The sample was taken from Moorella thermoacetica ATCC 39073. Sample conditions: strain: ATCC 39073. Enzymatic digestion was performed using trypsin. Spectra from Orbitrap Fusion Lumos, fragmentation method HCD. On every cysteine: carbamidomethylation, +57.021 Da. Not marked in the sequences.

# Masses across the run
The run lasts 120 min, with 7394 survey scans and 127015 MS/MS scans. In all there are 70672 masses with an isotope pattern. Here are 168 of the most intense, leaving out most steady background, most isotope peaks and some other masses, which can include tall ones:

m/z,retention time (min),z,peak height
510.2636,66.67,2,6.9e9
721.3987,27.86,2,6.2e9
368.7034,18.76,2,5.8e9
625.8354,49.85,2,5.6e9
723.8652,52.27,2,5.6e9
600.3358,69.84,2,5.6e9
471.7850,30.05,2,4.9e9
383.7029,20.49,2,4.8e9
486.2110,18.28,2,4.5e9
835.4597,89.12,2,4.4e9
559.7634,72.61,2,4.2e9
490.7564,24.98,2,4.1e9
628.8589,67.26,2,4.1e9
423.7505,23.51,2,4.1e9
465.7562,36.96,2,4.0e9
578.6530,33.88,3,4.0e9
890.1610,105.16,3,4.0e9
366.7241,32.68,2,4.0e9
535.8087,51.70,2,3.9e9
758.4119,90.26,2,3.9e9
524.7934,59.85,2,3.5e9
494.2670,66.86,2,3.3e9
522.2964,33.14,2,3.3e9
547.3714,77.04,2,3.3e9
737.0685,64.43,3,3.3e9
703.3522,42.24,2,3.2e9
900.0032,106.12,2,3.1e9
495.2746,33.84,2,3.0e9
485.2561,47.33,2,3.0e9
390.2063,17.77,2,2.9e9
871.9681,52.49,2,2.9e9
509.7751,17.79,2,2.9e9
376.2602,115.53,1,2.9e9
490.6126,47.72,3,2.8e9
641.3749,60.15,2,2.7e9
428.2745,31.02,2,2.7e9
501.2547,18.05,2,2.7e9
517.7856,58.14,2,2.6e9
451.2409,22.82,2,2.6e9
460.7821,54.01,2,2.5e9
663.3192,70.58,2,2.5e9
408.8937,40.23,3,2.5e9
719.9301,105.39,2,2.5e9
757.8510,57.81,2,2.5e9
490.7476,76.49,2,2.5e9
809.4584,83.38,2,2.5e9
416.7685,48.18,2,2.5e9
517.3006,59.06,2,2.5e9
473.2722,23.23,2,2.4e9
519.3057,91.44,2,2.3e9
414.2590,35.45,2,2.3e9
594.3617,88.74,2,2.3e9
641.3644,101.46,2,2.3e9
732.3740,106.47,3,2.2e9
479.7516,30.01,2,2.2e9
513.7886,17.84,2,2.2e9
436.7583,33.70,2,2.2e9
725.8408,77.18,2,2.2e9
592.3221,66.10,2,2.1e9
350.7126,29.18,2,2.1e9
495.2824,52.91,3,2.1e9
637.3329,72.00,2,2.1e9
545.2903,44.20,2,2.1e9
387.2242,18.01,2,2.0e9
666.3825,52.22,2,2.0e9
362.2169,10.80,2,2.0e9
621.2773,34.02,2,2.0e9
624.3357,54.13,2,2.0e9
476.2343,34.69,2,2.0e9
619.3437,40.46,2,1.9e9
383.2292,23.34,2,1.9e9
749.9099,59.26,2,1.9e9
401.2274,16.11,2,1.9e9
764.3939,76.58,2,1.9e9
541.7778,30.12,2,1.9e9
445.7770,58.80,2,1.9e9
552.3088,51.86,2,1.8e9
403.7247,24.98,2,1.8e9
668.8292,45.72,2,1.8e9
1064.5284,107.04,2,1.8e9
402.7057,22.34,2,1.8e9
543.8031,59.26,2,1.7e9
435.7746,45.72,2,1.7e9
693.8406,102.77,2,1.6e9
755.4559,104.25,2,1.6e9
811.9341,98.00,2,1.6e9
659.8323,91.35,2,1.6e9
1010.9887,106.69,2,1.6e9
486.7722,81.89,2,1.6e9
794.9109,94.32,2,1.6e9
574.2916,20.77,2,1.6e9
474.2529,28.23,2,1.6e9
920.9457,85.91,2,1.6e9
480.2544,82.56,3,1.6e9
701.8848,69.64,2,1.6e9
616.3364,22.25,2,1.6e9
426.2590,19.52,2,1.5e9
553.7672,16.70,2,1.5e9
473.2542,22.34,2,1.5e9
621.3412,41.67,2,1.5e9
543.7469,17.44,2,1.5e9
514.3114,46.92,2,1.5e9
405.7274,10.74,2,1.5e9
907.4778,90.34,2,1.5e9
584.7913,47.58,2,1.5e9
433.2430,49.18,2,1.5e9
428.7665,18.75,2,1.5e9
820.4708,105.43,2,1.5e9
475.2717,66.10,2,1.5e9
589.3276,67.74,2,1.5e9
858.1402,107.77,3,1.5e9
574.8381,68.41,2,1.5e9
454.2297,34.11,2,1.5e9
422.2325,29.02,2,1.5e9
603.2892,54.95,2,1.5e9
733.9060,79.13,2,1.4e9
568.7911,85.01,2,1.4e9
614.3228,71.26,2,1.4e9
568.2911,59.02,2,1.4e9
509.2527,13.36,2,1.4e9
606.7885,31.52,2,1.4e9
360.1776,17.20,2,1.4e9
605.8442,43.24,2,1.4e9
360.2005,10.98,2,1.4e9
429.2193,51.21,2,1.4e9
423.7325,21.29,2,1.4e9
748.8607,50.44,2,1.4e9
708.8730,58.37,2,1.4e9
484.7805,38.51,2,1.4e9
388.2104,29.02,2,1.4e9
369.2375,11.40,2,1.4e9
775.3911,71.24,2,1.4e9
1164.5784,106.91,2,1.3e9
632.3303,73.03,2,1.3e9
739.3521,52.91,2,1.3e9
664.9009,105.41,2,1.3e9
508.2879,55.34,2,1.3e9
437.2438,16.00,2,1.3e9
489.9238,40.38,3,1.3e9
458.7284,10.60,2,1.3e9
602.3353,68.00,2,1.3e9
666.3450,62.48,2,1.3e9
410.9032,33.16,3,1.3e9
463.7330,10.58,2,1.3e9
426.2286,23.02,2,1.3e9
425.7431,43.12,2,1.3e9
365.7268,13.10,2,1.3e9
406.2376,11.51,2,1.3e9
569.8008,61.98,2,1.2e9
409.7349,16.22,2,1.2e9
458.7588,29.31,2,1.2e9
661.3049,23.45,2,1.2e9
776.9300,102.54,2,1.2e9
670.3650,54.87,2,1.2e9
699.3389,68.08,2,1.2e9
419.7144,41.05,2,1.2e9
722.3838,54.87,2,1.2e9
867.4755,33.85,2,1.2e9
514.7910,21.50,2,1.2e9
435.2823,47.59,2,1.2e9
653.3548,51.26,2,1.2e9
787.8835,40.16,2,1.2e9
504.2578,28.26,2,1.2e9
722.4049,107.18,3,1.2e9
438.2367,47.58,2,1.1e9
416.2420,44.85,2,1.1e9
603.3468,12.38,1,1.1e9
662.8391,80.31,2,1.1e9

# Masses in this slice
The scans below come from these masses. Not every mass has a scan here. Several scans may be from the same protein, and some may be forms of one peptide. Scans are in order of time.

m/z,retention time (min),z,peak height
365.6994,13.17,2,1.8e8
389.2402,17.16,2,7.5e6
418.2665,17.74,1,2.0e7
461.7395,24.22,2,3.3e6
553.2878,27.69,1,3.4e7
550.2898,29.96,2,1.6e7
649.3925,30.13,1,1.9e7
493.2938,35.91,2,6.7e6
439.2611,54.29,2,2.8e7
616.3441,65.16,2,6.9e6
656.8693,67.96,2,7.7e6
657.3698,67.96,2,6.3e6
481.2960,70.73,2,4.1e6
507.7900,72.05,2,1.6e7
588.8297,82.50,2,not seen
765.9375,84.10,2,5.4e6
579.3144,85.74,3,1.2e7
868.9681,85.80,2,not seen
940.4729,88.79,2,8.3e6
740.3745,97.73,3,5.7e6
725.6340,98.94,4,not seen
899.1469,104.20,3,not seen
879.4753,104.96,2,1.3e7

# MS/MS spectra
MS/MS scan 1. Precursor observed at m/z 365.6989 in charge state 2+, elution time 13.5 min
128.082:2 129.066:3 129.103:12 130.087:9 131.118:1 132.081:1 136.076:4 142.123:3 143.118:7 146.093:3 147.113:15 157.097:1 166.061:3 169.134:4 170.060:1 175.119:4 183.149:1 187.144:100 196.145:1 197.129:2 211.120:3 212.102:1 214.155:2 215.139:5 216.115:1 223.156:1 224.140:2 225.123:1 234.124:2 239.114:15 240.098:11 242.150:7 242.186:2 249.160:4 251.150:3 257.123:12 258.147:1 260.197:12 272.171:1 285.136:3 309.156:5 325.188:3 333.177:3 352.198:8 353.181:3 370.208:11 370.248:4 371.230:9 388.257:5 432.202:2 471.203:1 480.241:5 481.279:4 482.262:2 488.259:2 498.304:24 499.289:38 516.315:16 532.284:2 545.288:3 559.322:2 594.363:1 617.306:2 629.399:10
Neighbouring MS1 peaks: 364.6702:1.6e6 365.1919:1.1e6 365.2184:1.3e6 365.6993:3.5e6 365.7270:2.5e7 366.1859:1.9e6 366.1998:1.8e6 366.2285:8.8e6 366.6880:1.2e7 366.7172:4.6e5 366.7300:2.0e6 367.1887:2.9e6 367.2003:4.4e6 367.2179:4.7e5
Shortlist: unassigned

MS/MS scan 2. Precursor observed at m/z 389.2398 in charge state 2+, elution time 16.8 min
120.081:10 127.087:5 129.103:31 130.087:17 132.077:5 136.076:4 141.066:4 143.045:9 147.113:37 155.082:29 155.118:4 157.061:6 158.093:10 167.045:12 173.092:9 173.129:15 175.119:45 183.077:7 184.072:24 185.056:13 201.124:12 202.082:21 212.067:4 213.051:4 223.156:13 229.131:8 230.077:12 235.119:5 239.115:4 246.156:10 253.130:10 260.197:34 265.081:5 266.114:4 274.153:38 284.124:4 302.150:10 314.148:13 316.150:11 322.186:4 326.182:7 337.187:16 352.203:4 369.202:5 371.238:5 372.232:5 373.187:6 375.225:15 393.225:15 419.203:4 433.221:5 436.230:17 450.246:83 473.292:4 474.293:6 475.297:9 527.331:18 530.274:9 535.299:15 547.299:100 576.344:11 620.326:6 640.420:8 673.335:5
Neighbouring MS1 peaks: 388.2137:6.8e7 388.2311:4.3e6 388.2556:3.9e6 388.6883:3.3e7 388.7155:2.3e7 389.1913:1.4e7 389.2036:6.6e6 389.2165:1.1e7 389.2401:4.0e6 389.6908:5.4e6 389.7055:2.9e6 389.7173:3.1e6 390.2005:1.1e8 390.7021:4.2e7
Shortlist: {"HIALPAR": "90%"}
Ions assigned: 158.093 -> y1-NH3, 175.119 -> y1, 223.156 -> a2, 229.131 -> y2-NH3, 246.156 -> y2, 322.186 -> b3, 326.182 -> y3-NH3, 527.331 -> y5, 640.420 -> y6

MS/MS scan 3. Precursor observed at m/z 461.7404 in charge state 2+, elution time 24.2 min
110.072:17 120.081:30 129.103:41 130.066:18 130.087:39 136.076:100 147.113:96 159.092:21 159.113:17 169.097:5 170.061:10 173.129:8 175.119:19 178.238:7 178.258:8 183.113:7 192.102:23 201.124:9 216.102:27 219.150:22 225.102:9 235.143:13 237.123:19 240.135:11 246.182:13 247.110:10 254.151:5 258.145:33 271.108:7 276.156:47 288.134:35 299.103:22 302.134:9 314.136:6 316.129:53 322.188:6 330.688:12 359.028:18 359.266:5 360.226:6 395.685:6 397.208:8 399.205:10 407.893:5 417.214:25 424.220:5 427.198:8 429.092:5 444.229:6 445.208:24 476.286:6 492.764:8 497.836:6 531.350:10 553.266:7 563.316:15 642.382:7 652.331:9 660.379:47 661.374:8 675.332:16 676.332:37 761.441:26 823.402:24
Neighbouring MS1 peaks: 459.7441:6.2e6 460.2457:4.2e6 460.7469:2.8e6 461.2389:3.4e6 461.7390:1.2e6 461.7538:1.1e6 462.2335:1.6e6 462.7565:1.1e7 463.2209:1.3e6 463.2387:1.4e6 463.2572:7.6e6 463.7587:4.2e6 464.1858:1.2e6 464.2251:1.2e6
Shortlist: {"VFGEENVK via the M+1 peak": "98%"}
Ions assigned: 120.081 -> immonium F, 129.103 -> y1-H2O, 130.087 -> y1-NH3, 147.113 -> y1, 219.150 -> a2, 246.182 -> y2, 360.226 -> y3, 675.332 -> y6, 676.332 -> y6 13C

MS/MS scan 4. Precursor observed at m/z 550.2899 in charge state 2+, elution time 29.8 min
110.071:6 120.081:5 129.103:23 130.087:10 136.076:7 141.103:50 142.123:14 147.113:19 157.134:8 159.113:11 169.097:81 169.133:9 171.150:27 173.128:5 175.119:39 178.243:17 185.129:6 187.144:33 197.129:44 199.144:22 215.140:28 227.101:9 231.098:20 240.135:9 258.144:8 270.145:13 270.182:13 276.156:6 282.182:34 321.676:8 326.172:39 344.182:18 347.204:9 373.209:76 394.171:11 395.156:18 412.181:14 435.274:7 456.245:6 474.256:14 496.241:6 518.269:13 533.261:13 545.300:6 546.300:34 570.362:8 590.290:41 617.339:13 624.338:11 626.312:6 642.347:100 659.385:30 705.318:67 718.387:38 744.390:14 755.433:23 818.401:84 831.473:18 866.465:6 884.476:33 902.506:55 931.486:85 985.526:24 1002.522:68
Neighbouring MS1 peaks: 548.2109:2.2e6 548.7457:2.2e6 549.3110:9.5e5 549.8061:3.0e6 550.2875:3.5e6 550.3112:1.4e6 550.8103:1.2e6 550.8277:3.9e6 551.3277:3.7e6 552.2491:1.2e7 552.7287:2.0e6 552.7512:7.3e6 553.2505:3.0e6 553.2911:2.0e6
Shortlist: {"PALLDNETAR": "99%"}
Ions assigned: 141.103 -> a2, 169.097 -> b2, 175.119 -> y1, 282.182 -> b3, 347.204 -> y3, 456.245 -> internal-LLDN, 590.290 -> y5, 624.338 -> b6, 705.318 -> y6, 818.401 -> y7, 931.486 -> y8, 1002.522 -> y9

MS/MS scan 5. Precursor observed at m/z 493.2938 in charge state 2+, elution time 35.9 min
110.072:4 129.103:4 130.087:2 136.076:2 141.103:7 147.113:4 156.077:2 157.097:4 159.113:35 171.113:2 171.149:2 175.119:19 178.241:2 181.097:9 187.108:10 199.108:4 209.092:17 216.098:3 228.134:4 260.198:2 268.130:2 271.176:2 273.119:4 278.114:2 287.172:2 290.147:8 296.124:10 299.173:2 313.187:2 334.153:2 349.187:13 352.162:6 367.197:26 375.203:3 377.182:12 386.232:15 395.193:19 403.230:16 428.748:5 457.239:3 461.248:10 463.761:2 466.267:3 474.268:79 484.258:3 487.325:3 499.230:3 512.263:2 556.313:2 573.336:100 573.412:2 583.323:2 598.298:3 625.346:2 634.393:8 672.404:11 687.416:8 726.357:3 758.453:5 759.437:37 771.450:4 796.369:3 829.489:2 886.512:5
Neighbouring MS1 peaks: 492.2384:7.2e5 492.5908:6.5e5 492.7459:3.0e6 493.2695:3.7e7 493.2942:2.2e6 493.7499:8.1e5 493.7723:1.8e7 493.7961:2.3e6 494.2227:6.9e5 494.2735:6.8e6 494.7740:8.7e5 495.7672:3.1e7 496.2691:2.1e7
Shortlist: {"VGAALLTAGGR": "90%"}
Ions assigned: 129.103 -> a2, 157.097 -> b2, 175.119 -> y1, 228.134 -> b3, 271.176 -> a4, 299.173 -> b4, 461.248 -> y5, 687.416 -> y7, 758.453 -> y8, 829.489 -> y9, 886.512 -> y10
Another precursor seems to contribute: EPSVVALDR (2+, m/z 493.27): 290.147 -> y2, 403.230 -> y3, 474.268 -> y4, 573.336 -> y5, 672.404 -> y6, 759.437 -> y7

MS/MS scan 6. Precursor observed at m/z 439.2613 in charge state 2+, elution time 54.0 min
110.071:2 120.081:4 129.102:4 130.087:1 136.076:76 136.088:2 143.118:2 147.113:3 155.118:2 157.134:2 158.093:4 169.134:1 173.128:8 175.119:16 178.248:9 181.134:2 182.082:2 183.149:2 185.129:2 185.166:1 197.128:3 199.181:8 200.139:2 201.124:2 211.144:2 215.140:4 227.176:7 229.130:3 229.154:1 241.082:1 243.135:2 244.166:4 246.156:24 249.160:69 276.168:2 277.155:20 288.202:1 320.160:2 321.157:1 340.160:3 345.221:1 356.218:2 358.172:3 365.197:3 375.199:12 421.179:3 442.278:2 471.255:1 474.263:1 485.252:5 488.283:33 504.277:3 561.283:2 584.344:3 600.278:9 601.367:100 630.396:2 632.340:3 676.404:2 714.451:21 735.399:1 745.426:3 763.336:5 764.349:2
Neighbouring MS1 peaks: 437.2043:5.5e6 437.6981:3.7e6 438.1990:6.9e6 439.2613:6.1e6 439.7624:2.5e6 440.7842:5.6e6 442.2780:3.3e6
Shortlist: {"YLLLEAR": "99%"}
Ions assigned: 136.076 -> immonium Y, 158.093 -> y1-NH3, 175.119 -> y1, 199.181 -> internal-LL-CO, 215.140 -> internal-LE-CO, 227.176 -> internal-LL, 229.130 -> y2-NH3, 243.135 -> internal-LE, 246.156 -> y2, 249.160 -> a2, 277.155 -> b2, 356.218 -> internal-LLE, 358.172 -> y3-NH3, 375.199 -> y3, 471.255 -> y4-NH3, 488.283 -> y4, 584.344 -> y5-NH3, 601.367 -> y5, 714.451 -> y6

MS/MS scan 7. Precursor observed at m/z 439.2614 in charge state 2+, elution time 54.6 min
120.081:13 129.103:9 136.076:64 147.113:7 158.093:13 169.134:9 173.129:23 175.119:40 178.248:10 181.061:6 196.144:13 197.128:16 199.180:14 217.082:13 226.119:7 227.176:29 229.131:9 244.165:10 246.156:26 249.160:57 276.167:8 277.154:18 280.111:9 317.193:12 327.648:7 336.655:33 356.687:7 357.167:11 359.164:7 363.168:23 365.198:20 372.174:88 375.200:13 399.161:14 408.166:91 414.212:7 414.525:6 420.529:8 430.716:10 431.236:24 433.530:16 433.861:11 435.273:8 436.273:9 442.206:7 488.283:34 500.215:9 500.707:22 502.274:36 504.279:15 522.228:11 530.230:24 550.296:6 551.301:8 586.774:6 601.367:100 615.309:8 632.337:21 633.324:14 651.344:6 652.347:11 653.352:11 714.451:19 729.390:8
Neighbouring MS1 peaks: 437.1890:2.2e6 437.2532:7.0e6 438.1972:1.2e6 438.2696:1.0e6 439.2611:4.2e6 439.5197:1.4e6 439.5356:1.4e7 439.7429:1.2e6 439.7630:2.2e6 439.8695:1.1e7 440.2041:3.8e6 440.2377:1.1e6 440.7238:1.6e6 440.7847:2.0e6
Same precursor as scan 6. Shared peaks include that scan's b2, y1, y2, y3, y4, y5 and y6.
Shortlist: {"YLLLEAR": "99%"}
Ions assigned: 136.076 -> immonium Y, 158.093 -> y1-NH3, 175.119 -> y1, 229.131 -> y2-NH3, 246.156 -> y2, 249.160 -> a2, 277.154 -> b2, 375.200 -> y3, 488.283 -> y4, 601.367 -> y5, 714.451 -> y6

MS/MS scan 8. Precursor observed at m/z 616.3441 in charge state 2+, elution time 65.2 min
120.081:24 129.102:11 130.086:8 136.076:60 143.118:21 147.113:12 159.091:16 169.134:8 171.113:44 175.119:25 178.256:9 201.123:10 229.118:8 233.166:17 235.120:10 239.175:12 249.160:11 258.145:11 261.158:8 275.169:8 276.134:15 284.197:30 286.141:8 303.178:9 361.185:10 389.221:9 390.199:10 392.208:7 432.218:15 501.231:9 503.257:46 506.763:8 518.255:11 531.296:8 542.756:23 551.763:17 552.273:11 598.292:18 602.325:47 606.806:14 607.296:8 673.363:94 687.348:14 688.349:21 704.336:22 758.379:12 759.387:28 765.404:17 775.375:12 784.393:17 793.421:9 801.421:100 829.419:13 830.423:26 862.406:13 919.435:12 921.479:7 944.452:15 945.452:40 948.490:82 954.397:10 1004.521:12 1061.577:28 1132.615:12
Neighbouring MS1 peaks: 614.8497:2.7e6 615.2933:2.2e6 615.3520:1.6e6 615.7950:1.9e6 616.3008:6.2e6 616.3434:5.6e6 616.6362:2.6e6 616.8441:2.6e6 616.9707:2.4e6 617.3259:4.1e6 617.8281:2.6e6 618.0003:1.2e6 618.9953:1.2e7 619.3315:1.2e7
Shortlist: {"VALFQAVAAGER": "99%"}
Ions assigned: 120.081 -> immonium F, 143.118 -> a2, 171.113 -> b2, 175.119 -> y1, 233.166 -> internal-LF-CO, 261.158 -> internal-LF, 276.134 -> internal-FQ, 284.197 -> b3, 361.185 -> y3, 389.221 -> internal-LFQ, 392.208 -> y8-H2O²⁺, 432.218 -> y4, 503.257 -> y5, 531.296 -> y10²⁺, 602.325 -> y6, 673.363 -> y7, 784.393 -> y8-NH3, 801.421 -> y8, 948.490 -> y9, 1061.577 -> y10, 1132.615 -> y11

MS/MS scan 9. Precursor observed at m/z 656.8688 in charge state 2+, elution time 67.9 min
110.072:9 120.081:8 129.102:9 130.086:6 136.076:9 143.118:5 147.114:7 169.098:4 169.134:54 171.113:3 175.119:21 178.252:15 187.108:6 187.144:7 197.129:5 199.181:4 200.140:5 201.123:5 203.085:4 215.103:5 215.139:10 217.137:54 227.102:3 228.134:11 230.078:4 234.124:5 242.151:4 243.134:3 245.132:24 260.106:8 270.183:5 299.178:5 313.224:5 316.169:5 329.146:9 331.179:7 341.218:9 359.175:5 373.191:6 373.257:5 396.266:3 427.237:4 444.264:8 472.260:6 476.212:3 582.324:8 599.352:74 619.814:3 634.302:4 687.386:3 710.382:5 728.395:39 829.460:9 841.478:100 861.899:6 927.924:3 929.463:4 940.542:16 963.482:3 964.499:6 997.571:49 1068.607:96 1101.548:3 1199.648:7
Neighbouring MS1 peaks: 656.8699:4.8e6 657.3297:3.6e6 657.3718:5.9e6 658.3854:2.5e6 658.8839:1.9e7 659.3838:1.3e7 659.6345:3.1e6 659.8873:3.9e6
Shortlist: {"LMAGVLEPEVVR": "99%"}
Ions assigned: 175.119 -> y1, 203.085 -> internal-MA, 215.139 -> internal-LE-CO, 217.137 -> a2, 227.102 -> internal-EP, 228.134 -> internal-AGV, 243.134 -> internal-LE, 245.132 -> b2, 260.106 -> internal-MAG, 270.183 -> internal-GVL, 316.169 -> b3, 341.218 -> internal-AGVL, 359.175 -> internal-MAGV, 373.191 -> b4, 373.257 -> y3, 444.264 -> a5, 472.260 -> b5, 582.324 -> y5-NH3, 599.352 -> y5, 710.382 -> y6-H2O, 728.395 -> y6, 841.478 -> y7, 940.542 -> y8, 997.571 -> y9, 1068.607 -> y10, 1199.648 -> y11

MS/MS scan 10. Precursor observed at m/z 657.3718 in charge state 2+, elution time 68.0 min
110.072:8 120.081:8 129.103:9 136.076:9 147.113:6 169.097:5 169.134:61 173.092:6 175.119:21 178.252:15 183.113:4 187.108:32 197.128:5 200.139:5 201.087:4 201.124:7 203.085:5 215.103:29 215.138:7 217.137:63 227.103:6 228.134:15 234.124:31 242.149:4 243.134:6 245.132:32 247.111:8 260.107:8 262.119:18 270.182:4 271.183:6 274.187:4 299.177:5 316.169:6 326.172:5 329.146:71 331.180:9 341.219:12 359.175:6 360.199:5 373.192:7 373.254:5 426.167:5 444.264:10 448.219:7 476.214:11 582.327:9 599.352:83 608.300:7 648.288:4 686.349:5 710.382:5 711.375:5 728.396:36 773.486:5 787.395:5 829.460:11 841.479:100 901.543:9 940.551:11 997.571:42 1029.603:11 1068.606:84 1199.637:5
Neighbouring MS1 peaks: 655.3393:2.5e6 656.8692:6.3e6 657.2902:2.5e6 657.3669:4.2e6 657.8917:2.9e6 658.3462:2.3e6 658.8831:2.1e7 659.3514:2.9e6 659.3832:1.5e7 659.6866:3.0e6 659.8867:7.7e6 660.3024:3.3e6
Shortlist: {"LMAGVLEPEVVR via the M+1 peak": "99%"}
Ions assigned: 175.119 -> y1, 203.085 -> internal-MA, 215.138 -> internal-LE-CO, 217.137 -> a2, 227.103 -> internal-EP, 228.134 -> internal-AGV, 243.134 -> internal-LE, 245.132 -> b2, 260.107 -> internal-MAG, 270.182 -> internal-GVL, 274.187 -> y2, 316.169 -> b3, 326.172 -> internal-PEV, 341.219 -> internal-AGVL, 359.175 -> internal-MAGV, 373.192 -> b4, 373.254 -> y3, 582.327 -> y5-NH3, 599.352 -> y5, 710.382 -> y6-H2O, 711.375 -> y6-NH3, 728.396 -> y6, 841.479 -> y7, 940.551 -> y8, 997.571 -> y9, 1068.606 -> y10, 1199.637 -> y11

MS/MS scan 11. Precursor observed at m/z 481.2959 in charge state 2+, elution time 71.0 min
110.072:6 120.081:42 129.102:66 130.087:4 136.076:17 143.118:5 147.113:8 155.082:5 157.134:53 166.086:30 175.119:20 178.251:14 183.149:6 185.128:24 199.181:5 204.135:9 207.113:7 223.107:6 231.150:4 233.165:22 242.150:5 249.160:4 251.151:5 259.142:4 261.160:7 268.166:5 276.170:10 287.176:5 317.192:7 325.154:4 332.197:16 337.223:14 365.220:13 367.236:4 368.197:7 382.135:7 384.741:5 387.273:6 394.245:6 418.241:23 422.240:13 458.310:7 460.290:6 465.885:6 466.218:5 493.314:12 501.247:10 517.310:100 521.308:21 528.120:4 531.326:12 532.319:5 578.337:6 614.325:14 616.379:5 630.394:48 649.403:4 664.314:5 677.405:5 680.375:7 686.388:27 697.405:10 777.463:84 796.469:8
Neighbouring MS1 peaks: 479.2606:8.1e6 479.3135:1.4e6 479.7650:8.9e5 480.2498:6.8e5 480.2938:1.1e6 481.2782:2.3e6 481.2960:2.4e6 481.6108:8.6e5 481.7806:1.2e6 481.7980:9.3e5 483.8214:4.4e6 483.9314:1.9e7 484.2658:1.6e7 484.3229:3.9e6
Shortlist: {"AIFLGALTR": "99%"}
Ions assigned: 120.081 -> immonium F, 157.134 -> a2, 175.119 -> y1, 185.128 -> b2, 233.165 -> internal-IF-CO, 242.150 -> internal-LGA, 259.142 -> y2-NH3, 261.160 -> internal-IF, 276.170 -> y2, 332.197 -> b3, 460.290 -> y4, 517.310 -> y5, 630.394 -> y6, 777.463 -> y7

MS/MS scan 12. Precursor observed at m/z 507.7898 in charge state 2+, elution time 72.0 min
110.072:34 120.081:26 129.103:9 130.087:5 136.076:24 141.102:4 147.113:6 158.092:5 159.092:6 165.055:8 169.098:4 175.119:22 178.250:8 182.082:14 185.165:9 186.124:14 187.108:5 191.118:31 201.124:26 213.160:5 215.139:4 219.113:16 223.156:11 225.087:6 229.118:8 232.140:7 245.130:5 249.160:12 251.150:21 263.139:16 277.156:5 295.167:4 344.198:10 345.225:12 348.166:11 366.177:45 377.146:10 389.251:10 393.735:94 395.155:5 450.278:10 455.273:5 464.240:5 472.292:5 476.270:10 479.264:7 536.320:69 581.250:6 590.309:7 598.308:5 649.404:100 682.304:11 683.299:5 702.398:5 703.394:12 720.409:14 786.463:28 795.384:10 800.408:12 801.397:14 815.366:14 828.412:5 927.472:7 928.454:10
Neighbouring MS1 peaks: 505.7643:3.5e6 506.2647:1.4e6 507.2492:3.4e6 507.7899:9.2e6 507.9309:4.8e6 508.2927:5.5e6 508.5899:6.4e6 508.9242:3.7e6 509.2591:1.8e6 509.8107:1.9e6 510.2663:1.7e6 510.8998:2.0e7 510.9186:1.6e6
Shortlist: {"DLHLFTLR": "99%"}
Ions assigned: 110.072 -> immonium H, 120.081 -> immonium F, 158.092 -> y1-NH3, 175.119 -> y1, 201.124 -> a2, 215.139 -> internal-TL, 223.156 -> internal-LH-CO, 229.118 -> b2, 251.150 -> internal-LH, 348.166 -> b3-H2O, 366.177 -> b3, 389.251 -> y3, 393.735 -> y6²⁺, 450.278 -> y7²⁺, 479.264 -> b4, 536.320 -> y4, 649.404 -> y5, 786.463 -> y6

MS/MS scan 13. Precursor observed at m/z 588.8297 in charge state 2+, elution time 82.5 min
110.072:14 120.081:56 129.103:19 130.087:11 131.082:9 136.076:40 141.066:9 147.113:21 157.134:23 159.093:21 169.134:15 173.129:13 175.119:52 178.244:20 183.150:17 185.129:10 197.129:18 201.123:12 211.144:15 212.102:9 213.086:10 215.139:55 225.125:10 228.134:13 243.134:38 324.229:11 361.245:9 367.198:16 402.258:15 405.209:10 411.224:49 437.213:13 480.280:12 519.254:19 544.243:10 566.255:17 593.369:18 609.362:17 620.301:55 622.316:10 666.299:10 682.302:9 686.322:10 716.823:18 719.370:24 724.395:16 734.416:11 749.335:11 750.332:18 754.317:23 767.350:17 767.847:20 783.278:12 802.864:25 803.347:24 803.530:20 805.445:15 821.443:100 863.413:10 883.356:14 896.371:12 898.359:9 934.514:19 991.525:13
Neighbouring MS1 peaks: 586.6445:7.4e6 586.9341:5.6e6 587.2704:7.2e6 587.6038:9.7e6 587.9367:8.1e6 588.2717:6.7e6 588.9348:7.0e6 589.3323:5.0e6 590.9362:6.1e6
Shortlist: {"ELLPDTFTLK": "99%"}
Ions assigned: 120.081 -> immonium F, 129.103 -> y1-H2O, 130.087 -> y1-NH3, 147.113 -> y1, 215.139 -> a2, 225.125 -> b2-H2O, 243.134 -> b2, 324.229 -> internal-LLP, 361.245 -> y3, 411.224 -> y7²⁺, 609.362 -> y5, 724.395 -> y6, 821.443 -> y7, 934.514 -> y8

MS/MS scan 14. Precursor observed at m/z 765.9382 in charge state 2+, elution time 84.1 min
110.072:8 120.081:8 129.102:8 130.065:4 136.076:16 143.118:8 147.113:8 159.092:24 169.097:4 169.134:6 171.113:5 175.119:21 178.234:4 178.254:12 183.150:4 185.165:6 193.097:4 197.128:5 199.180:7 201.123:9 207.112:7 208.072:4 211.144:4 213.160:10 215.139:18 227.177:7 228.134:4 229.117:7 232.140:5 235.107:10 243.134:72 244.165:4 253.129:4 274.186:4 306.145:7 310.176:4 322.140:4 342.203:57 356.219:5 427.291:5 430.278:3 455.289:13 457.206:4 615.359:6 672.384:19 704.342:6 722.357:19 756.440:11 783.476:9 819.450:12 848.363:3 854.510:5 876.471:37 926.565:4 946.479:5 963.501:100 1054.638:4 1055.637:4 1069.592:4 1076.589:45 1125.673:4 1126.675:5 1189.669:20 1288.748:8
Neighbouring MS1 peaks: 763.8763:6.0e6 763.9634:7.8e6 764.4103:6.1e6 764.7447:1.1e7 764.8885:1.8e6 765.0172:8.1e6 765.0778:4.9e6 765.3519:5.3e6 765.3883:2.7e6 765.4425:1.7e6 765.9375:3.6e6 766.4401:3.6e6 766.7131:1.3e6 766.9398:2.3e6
Shortlist: {"IEVLISGFGGQGVVR": "99%"}
Ions assigned: 120.081 -> immonium F, 175.119 -> y1, 185.165 -> internal-VL-CO, 199.180 -> internal-LI-CO, 201.123 -> internal-IS, 213.160 -> internal-VL, 215.139 -> a2, 227.177 -> internal-LI, 229.117 -> internal-EV, 243.134 -> b2, 274.186 -> y2, 342.203 -> b3, 427.291 -> a4, 430.278 -> y4, 455.289 -> b4, 615.359 -> y6, 672.384 -> y7, 819.450 -> y8, 876.471 -> y9, 946.479 -> y10-NH3, 963.501 -> y10, 1076.589 -> y11, 1189.669 -> y12, 1288.748 -> y13

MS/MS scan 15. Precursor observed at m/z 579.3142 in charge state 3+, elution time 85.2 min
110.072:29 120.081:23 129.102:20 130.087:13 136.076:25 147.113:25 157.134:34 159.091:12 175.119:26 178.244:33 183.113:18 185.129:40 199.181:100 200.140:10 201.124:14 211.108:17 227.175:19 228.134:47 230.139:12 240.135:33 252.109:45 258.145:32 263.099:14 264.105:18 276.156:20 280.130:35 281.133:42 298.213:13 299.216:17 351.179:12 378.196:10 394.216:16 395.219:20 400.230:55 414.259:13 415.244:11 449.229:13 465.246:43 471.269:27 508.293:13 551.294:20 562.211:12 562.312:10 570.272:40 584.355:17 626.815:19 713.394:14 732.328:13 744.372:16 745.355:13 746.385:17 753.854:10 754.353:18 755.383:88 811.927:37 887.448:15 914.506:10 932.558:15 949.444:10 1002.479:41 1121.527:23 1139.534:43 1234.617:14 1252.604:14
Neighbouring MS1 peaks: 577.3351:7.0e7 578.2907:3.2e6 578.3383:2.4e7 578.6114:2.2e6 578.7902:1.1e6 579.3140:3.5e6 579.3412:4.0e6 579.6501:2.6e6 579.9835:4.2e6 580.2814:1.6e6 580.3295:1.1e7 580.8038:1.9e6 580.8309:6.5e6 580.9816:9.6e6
Shortlist: {"IIGSILHDYYTAIEK": "99%"}
Ions assigned: 110.072 -> immonium H, 129.102 -> y1-H2O, 130.087 -> y1-NH3, 136.076 -> immonium Y, 147.113 -> y1, 199.181 -> a2, 227.175 -> b2, 258.145 -> y2-H2O, 276.156 -> y2, 570.272 -> y9²⁺, 626.815 -> y10²⁺, 746.385 -> y13-H2O²⁺, 755.383 -> y13²⁺, 811.927 -> y14²⁺, 887.448 -> y7, 1002.479 -> y8, 1121.527 -> y9-H2O, 1139.534 -> y9, 1234.617 -> y10-H2O

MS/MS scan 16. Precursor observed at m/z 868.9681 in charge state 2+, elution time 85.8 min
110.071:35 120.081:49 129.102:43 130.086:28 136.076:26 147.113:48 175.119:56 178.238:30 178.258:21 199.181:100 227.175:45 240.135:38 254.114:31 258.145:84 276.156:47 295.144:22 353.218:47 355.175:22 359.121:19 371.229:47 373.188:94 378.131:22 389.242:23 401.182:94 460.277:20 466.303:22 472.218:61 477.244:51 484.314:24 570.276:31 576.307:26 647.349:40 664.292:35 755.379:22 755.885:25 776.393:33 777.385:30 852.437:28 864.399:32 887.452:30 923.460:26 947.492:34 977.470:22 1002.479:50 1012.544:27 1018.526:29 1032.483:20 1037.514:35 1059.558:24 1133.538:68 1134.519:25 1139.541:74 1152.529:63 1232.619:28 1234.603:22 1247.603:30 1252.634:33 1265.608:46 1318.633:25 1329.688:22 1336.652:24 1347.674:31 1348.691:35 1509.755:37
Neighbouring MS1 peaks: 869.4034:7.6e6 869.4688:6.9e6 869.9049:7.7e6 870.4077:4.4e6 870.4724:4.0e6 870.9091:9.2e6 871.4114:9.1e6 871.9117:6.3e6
Shortlist: {"IIGSILHDYYTAIEK via the M+1 peak": "99%"}
Ions assigned: 110.071 -> immonium H, 129.102 -> y1-H2O, 130.086 -> y1-NH3, 136.076 -> immonium Y, 147.113 -> y1, 199.181 -> a2, 227.175 -> b2, 258.145 -> y2-H2O, 276.156 -> y2, 353.218 -> b4-H2O, 371.229 -> b4, 389.242 -> y3, 460.277 -> y4, 466.303 -> b5-H2O, 484.314 -> b5, 570.276 -> y9²⁺, 755.379 -> y13²⁺, 755.885 -> y13²⁺ 13C, 887.452 -> y7, 1002.479 -> y8, 1012.544 -> b9, 1139.541 -> y9, 1234.603 -> y10-H2O, 1252.634 -> y10, 1329.688 -> b12-H2O, 1347.674 -> b12, 1348.691 -> y11-NH3, 1509.755 -> y13

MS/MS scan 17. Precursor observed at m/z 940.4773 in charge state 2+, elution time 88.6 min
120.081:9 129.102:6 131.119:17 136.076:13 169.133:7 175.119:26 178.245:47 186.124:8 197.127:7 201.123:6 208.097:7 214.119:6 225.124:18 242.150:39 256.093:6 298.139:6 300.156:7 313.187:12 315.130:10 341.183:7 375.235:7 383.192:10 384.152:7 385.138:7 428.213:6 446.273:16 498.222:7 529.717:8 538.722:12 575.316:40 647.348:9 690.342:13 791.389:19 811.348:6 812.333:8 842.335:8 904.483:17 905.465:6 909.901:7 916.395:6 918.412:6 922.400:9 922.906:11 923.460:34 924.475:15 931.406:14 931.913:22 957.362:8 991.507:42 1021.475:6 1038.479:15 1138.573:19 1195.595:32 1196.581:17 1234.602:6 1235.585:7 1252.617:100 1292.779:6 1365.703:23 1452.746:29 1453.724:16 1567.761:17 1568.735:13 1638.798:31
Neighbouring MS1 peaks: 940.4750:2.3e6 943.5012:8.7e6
Shortlist: {"IQADSLGGFSLTDEASLR": "99%"}
Ions assigned: 120.081 -> immonium F, 175.119 -> y1, 201.123 -> internal-SL, 225.124 -> b2-NH3, 242.150 -> b2, 313.187 -> b3, 315.130 -> internal-QAD, 375.235 -> y3, 428.213 -> b4, 446.273 -> y4, 498.222 -> b5-NH3, 575.316 -> y5, 690.342 -> y6, 791.389 -> y7, 991.507 -> y9, 1138.573 -> y10, 1195.595 -> y11, 1234.602 -> y12-H2O, 1235.585 -> y12-NH3, 1252.617 -> y12, 1365.703 -> y13, 1452.746 -> y14, 1567.761 -> y15, 1638.798 -> y16

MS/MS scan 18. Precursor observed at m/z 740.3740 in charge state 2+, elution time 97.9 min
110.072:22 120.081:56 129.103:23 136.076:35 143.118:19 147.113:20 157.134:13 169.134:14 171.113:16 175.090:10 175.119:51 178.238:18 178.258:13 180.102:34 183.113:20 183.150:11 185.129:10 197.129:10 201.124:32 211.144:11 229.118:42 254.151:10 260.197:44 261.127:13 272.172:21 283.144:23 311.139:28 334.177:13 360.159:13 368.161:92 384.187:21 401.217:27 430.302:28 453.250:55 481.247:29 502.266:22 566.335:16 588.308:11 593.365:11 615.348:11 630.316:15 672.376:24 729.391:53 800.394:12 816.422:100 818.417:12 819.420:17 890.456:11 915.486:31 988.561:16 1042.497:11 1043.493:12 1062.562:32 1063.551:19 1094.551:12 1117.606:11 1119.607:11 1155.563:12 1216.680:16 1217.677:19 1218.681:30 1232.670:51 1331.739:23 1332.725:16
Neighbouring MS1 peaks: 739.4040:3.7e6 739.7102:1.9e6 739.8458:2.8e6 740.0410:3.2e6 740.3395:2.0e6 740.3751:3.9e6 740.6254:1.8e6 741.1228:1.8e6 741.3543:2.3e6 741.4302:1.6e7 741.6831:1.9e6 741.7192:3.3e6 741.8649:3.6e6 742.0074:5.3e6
Shortlist: unidentified
Seems to contain ions of: LDMAGFNHVGIFVSGGLTPER (3+, m/z 739.71): 175.119 -> y1, 229.118 -> b2, 360.159 -> b3, 401.217 -> y3, 615.348 -> y5, 729.391 -> y7, 816.422 -> y8, 915.486 -> y9, 1062.562 -> y10, 1155.563 -> b11, 1232.670 -> y12, 1331.739 -> y13

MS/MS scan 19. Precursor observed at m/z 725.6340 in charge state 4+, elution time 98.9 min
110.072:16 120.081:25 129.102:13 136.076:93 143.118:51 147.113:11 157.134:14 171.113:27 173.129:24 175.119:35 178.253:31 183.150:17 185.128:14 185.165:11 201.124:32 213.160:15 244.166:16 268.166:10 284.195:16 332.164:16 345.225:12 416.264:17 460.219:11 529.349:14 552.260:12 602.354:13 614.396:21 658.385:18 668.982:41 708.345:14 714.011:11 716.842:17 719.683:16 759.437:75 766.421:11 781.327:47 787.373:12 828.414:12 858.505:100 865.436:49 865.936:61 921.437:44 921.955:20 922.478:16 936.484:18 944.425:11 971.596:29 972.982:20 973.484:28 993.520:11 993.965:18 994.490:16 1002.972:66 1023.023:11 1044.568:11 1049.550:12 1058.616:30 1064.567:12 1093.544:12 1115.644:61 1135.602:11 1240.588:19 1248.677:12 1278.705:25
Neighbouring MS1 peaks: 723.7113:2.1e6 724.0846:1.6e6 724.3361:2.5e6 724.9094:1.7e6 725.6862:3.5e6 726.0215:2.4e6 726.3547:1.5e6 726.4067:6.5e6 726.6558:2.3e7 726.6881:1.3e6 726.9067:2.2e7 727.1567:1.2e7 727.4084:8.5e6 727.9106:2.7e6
Shortlist: {"IGQTLSLAAVYQGLHTTMLISHGTETR via the M+1 peak": "35%", "anything else": "65%"}
Ions assigned: 110.072 -> immonium H, 136.076 -> immonium Y, 143.118 -> a2, 171.113 -> b2, 175.119 -> y1, 787.373 -> y7, 972.982 -> y17²⁺, 973.484 -> y17²⁺ 13C

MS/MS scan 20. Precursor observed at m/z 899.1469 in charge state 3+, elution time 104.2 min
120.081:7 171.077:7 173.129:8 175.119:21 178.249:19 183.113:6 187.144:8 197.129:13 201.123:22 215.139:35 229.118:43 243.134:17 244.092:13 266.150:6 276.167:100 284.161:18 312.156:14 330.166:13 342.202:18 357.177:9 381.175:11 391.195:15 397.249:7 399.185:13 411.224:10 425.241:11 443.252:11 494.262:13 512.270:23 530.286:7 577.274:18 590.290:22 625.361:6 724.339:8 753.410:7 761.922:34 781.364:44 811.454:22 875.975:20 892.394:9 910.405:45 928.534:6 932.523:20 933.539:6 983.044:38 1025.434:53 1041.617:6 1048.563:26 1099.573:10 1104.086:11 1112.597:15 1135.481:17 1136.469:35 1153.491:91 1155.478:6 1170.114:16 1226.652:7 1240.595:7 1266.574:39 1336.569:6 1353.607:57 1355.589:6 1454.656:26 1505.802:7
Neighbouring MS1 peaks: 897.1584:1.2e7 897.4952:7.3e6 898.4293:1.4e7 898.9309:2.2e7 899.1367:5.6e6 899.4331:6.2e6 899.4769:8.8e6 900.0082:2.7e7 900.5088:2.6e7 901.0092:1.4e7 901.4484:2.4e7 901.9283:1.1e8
Shortlist: {"ELLDQMTLEVPGLRPALLDNETAR via the M+1 peak": "98%"}
Ions assigned: 175.119 -> y1, 215.139 -> a2, 243.134 -> b2, 342.202 -> internal-LLD, 357.177 -> internal-LDQ, 443.252 -> internal-TLEV, 590.290 -> y5, 753.410 -> y14-NH3²⁺, 761.922 -> y14²⁺, 811.454 -> y15²⁺, 875.975 -> y16²⁺, 932.523 -> y17²⁺, 983.044 -> y18²⁺, 1048.563 -> y19²⁺, 1099.573 -> y10, 1104.086 -> y20-NH3²⁺, 1112.597 -> y20²⁺, 1170.114 -> y21²⁺, 1226.652 -> y22²⁺, 1505.802 -> y14-NH3

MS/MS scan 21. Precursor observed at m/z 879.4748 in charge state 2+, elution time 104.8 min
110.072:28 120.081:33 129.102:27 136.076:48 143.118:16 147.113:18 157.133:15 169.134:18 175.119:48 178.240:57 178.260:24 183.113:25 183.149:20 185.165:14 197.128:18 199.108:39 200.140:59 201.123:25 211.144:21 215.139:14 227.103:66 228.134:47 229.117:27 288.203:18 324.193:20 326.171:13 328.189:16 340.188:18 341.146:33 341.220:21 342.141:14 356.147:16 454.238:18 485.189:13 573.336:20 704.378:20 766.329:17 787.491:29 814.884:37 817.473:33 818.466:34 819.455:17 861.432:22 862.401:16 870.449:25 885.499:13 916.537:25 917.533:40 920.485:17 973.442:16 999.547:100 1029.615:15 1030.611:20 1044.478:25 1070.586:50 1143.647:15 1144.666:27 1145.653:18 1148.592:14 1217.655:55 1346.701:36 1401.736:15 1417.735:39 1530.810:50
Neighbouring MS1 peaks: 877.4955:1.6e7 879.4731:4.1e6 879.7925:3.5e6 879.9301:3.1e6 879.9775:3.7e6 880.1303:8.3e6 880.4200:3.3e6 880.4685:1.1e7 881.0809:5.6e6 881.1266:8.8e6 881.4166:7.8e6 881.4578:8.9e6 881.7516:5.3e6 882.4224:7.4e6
Shortlist: {"QVLAEFAPDLEVITGR": "90%"}
Ions assigned: 120.081 -> immonium F, 175.119 -> y1, 200.140 -> a2, 228.134 -> b2, 324.193 -> b3-NH3, 326.171 -> internal-PDL, 341.220 -> b3, 999.547 -> y9, 1070.586 -> y10, 1217.655 -> y11, 1346.701 -> y12, 1417.735 -> y13, 1530.810 -> y14

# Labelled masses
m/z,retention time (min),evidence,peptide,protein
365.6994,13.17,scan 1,no label,-
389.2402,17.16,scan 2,HIALPAR,"2-oxoglutarate ferredoxin oxidoreductase, gamma subunit (Q2RH05)"
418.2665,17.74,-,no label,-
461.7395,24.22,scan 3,VFGEENVK via the M+1 peak,"2-oxoglutarate ferredoxin oxidoreductase, gamma subunit (Q2RH05)"
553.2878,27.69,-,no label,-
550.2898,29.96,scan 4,PALLDNETAR,HepT-like domain-containing protein (Q2RG34)
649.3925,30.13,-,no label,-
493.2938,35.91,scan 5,VGAALLTAGGR,Cytidine deaminase (Q2RKW0)
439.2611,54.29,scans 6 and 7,YLLLEAR,HepT-like domain-containing protein (Q2RG34)
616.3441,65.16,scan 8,VALFQAVAAGER,Cytidine deaminase (Q2RKW0)
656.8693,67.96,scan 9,LMAGVLEPEVVR,"2-oxoglutarate ferredoxin oxidoreductase, gamma subunit (Q2RH05)"
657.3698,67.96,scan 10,LMAGVLEPEVVR via the M+1 peak,"2-oxoglutarate ferredoxin oxidoreductase, gamma subunit (Q2RH05)"
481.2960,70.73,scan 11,AIFLGALTR,"2-oxoglutarate ferredoxin oxidoreductase, gamma subunit (Q2RH05)"
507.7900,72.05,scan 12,DLHLFTLR,HepT-like domain-containing protein (Q2RG34)
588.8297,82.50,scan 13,ELLPDTFTLK,Cytidine deaminase (Q2RKW0)
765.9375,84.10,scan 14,IEVLISGFGGQGVVR,"2-oxoglutarate ferredoxin oxidoreductase, gamma subunit (Q2RH05)"
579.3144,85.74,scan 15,IIGSILHDYYTAIEK,HepT-like domain-containing protein (Q2RG34)
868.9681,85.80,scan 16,IIGSILHDYYTAIEK via the M+1 peak,HepT-like domain-containing protein (Q2RG34)
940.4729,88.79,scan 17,IQADSLGGFSLTDEASLR,HepT-like domain-containing protein (Q2RG34)
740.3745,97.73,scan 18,no label,-
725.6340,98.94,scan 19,IGQTLSLAAVYQGLHTTMLISHGTETR via the M+1 peak (only a guess),"2-oxoglutarate ferredoxin oxidoreductase, gamma subunit (Q2RH05), if the peptide is right"
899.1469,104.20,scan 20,ELLDQMTLEVPGLRPALLDNETAR via the M+1 peak,HepT-like domain-containing protein (Q2RG34)
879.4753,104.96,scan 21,QVLAEFAPDLEVITGR,Cytidine deaminase (Q2RKW0)

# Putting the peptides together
- Scans 2, 3, 9, 10, 11 and 14: 5 peptides of 2-oxoglutarate ferredoxin oxidoreductase, gamma subunit (Moth_1986, Q2RH05). These scans cover residues 5-19, 109-115, 130-150 and 159-166 of its 175 residues. Scan 19 may belong here too.
- Scans 4, 6, 7, 12, 15, 16, 17 and 20: 6 peptides of HepT-like domain-containing protein (Moth_2318, Q2RG34). These scans cover residues 6-12, 36-68, 90-113 and 155-162 of its 175 residues.
- Scans 5, 8, 13 and 21: 4 peptides of Cytidine deaminase (Moth_0599, Q2RKW0). These scans cover residues 28-38, 59-70, 93-108 and 120-129 of its 129 residues.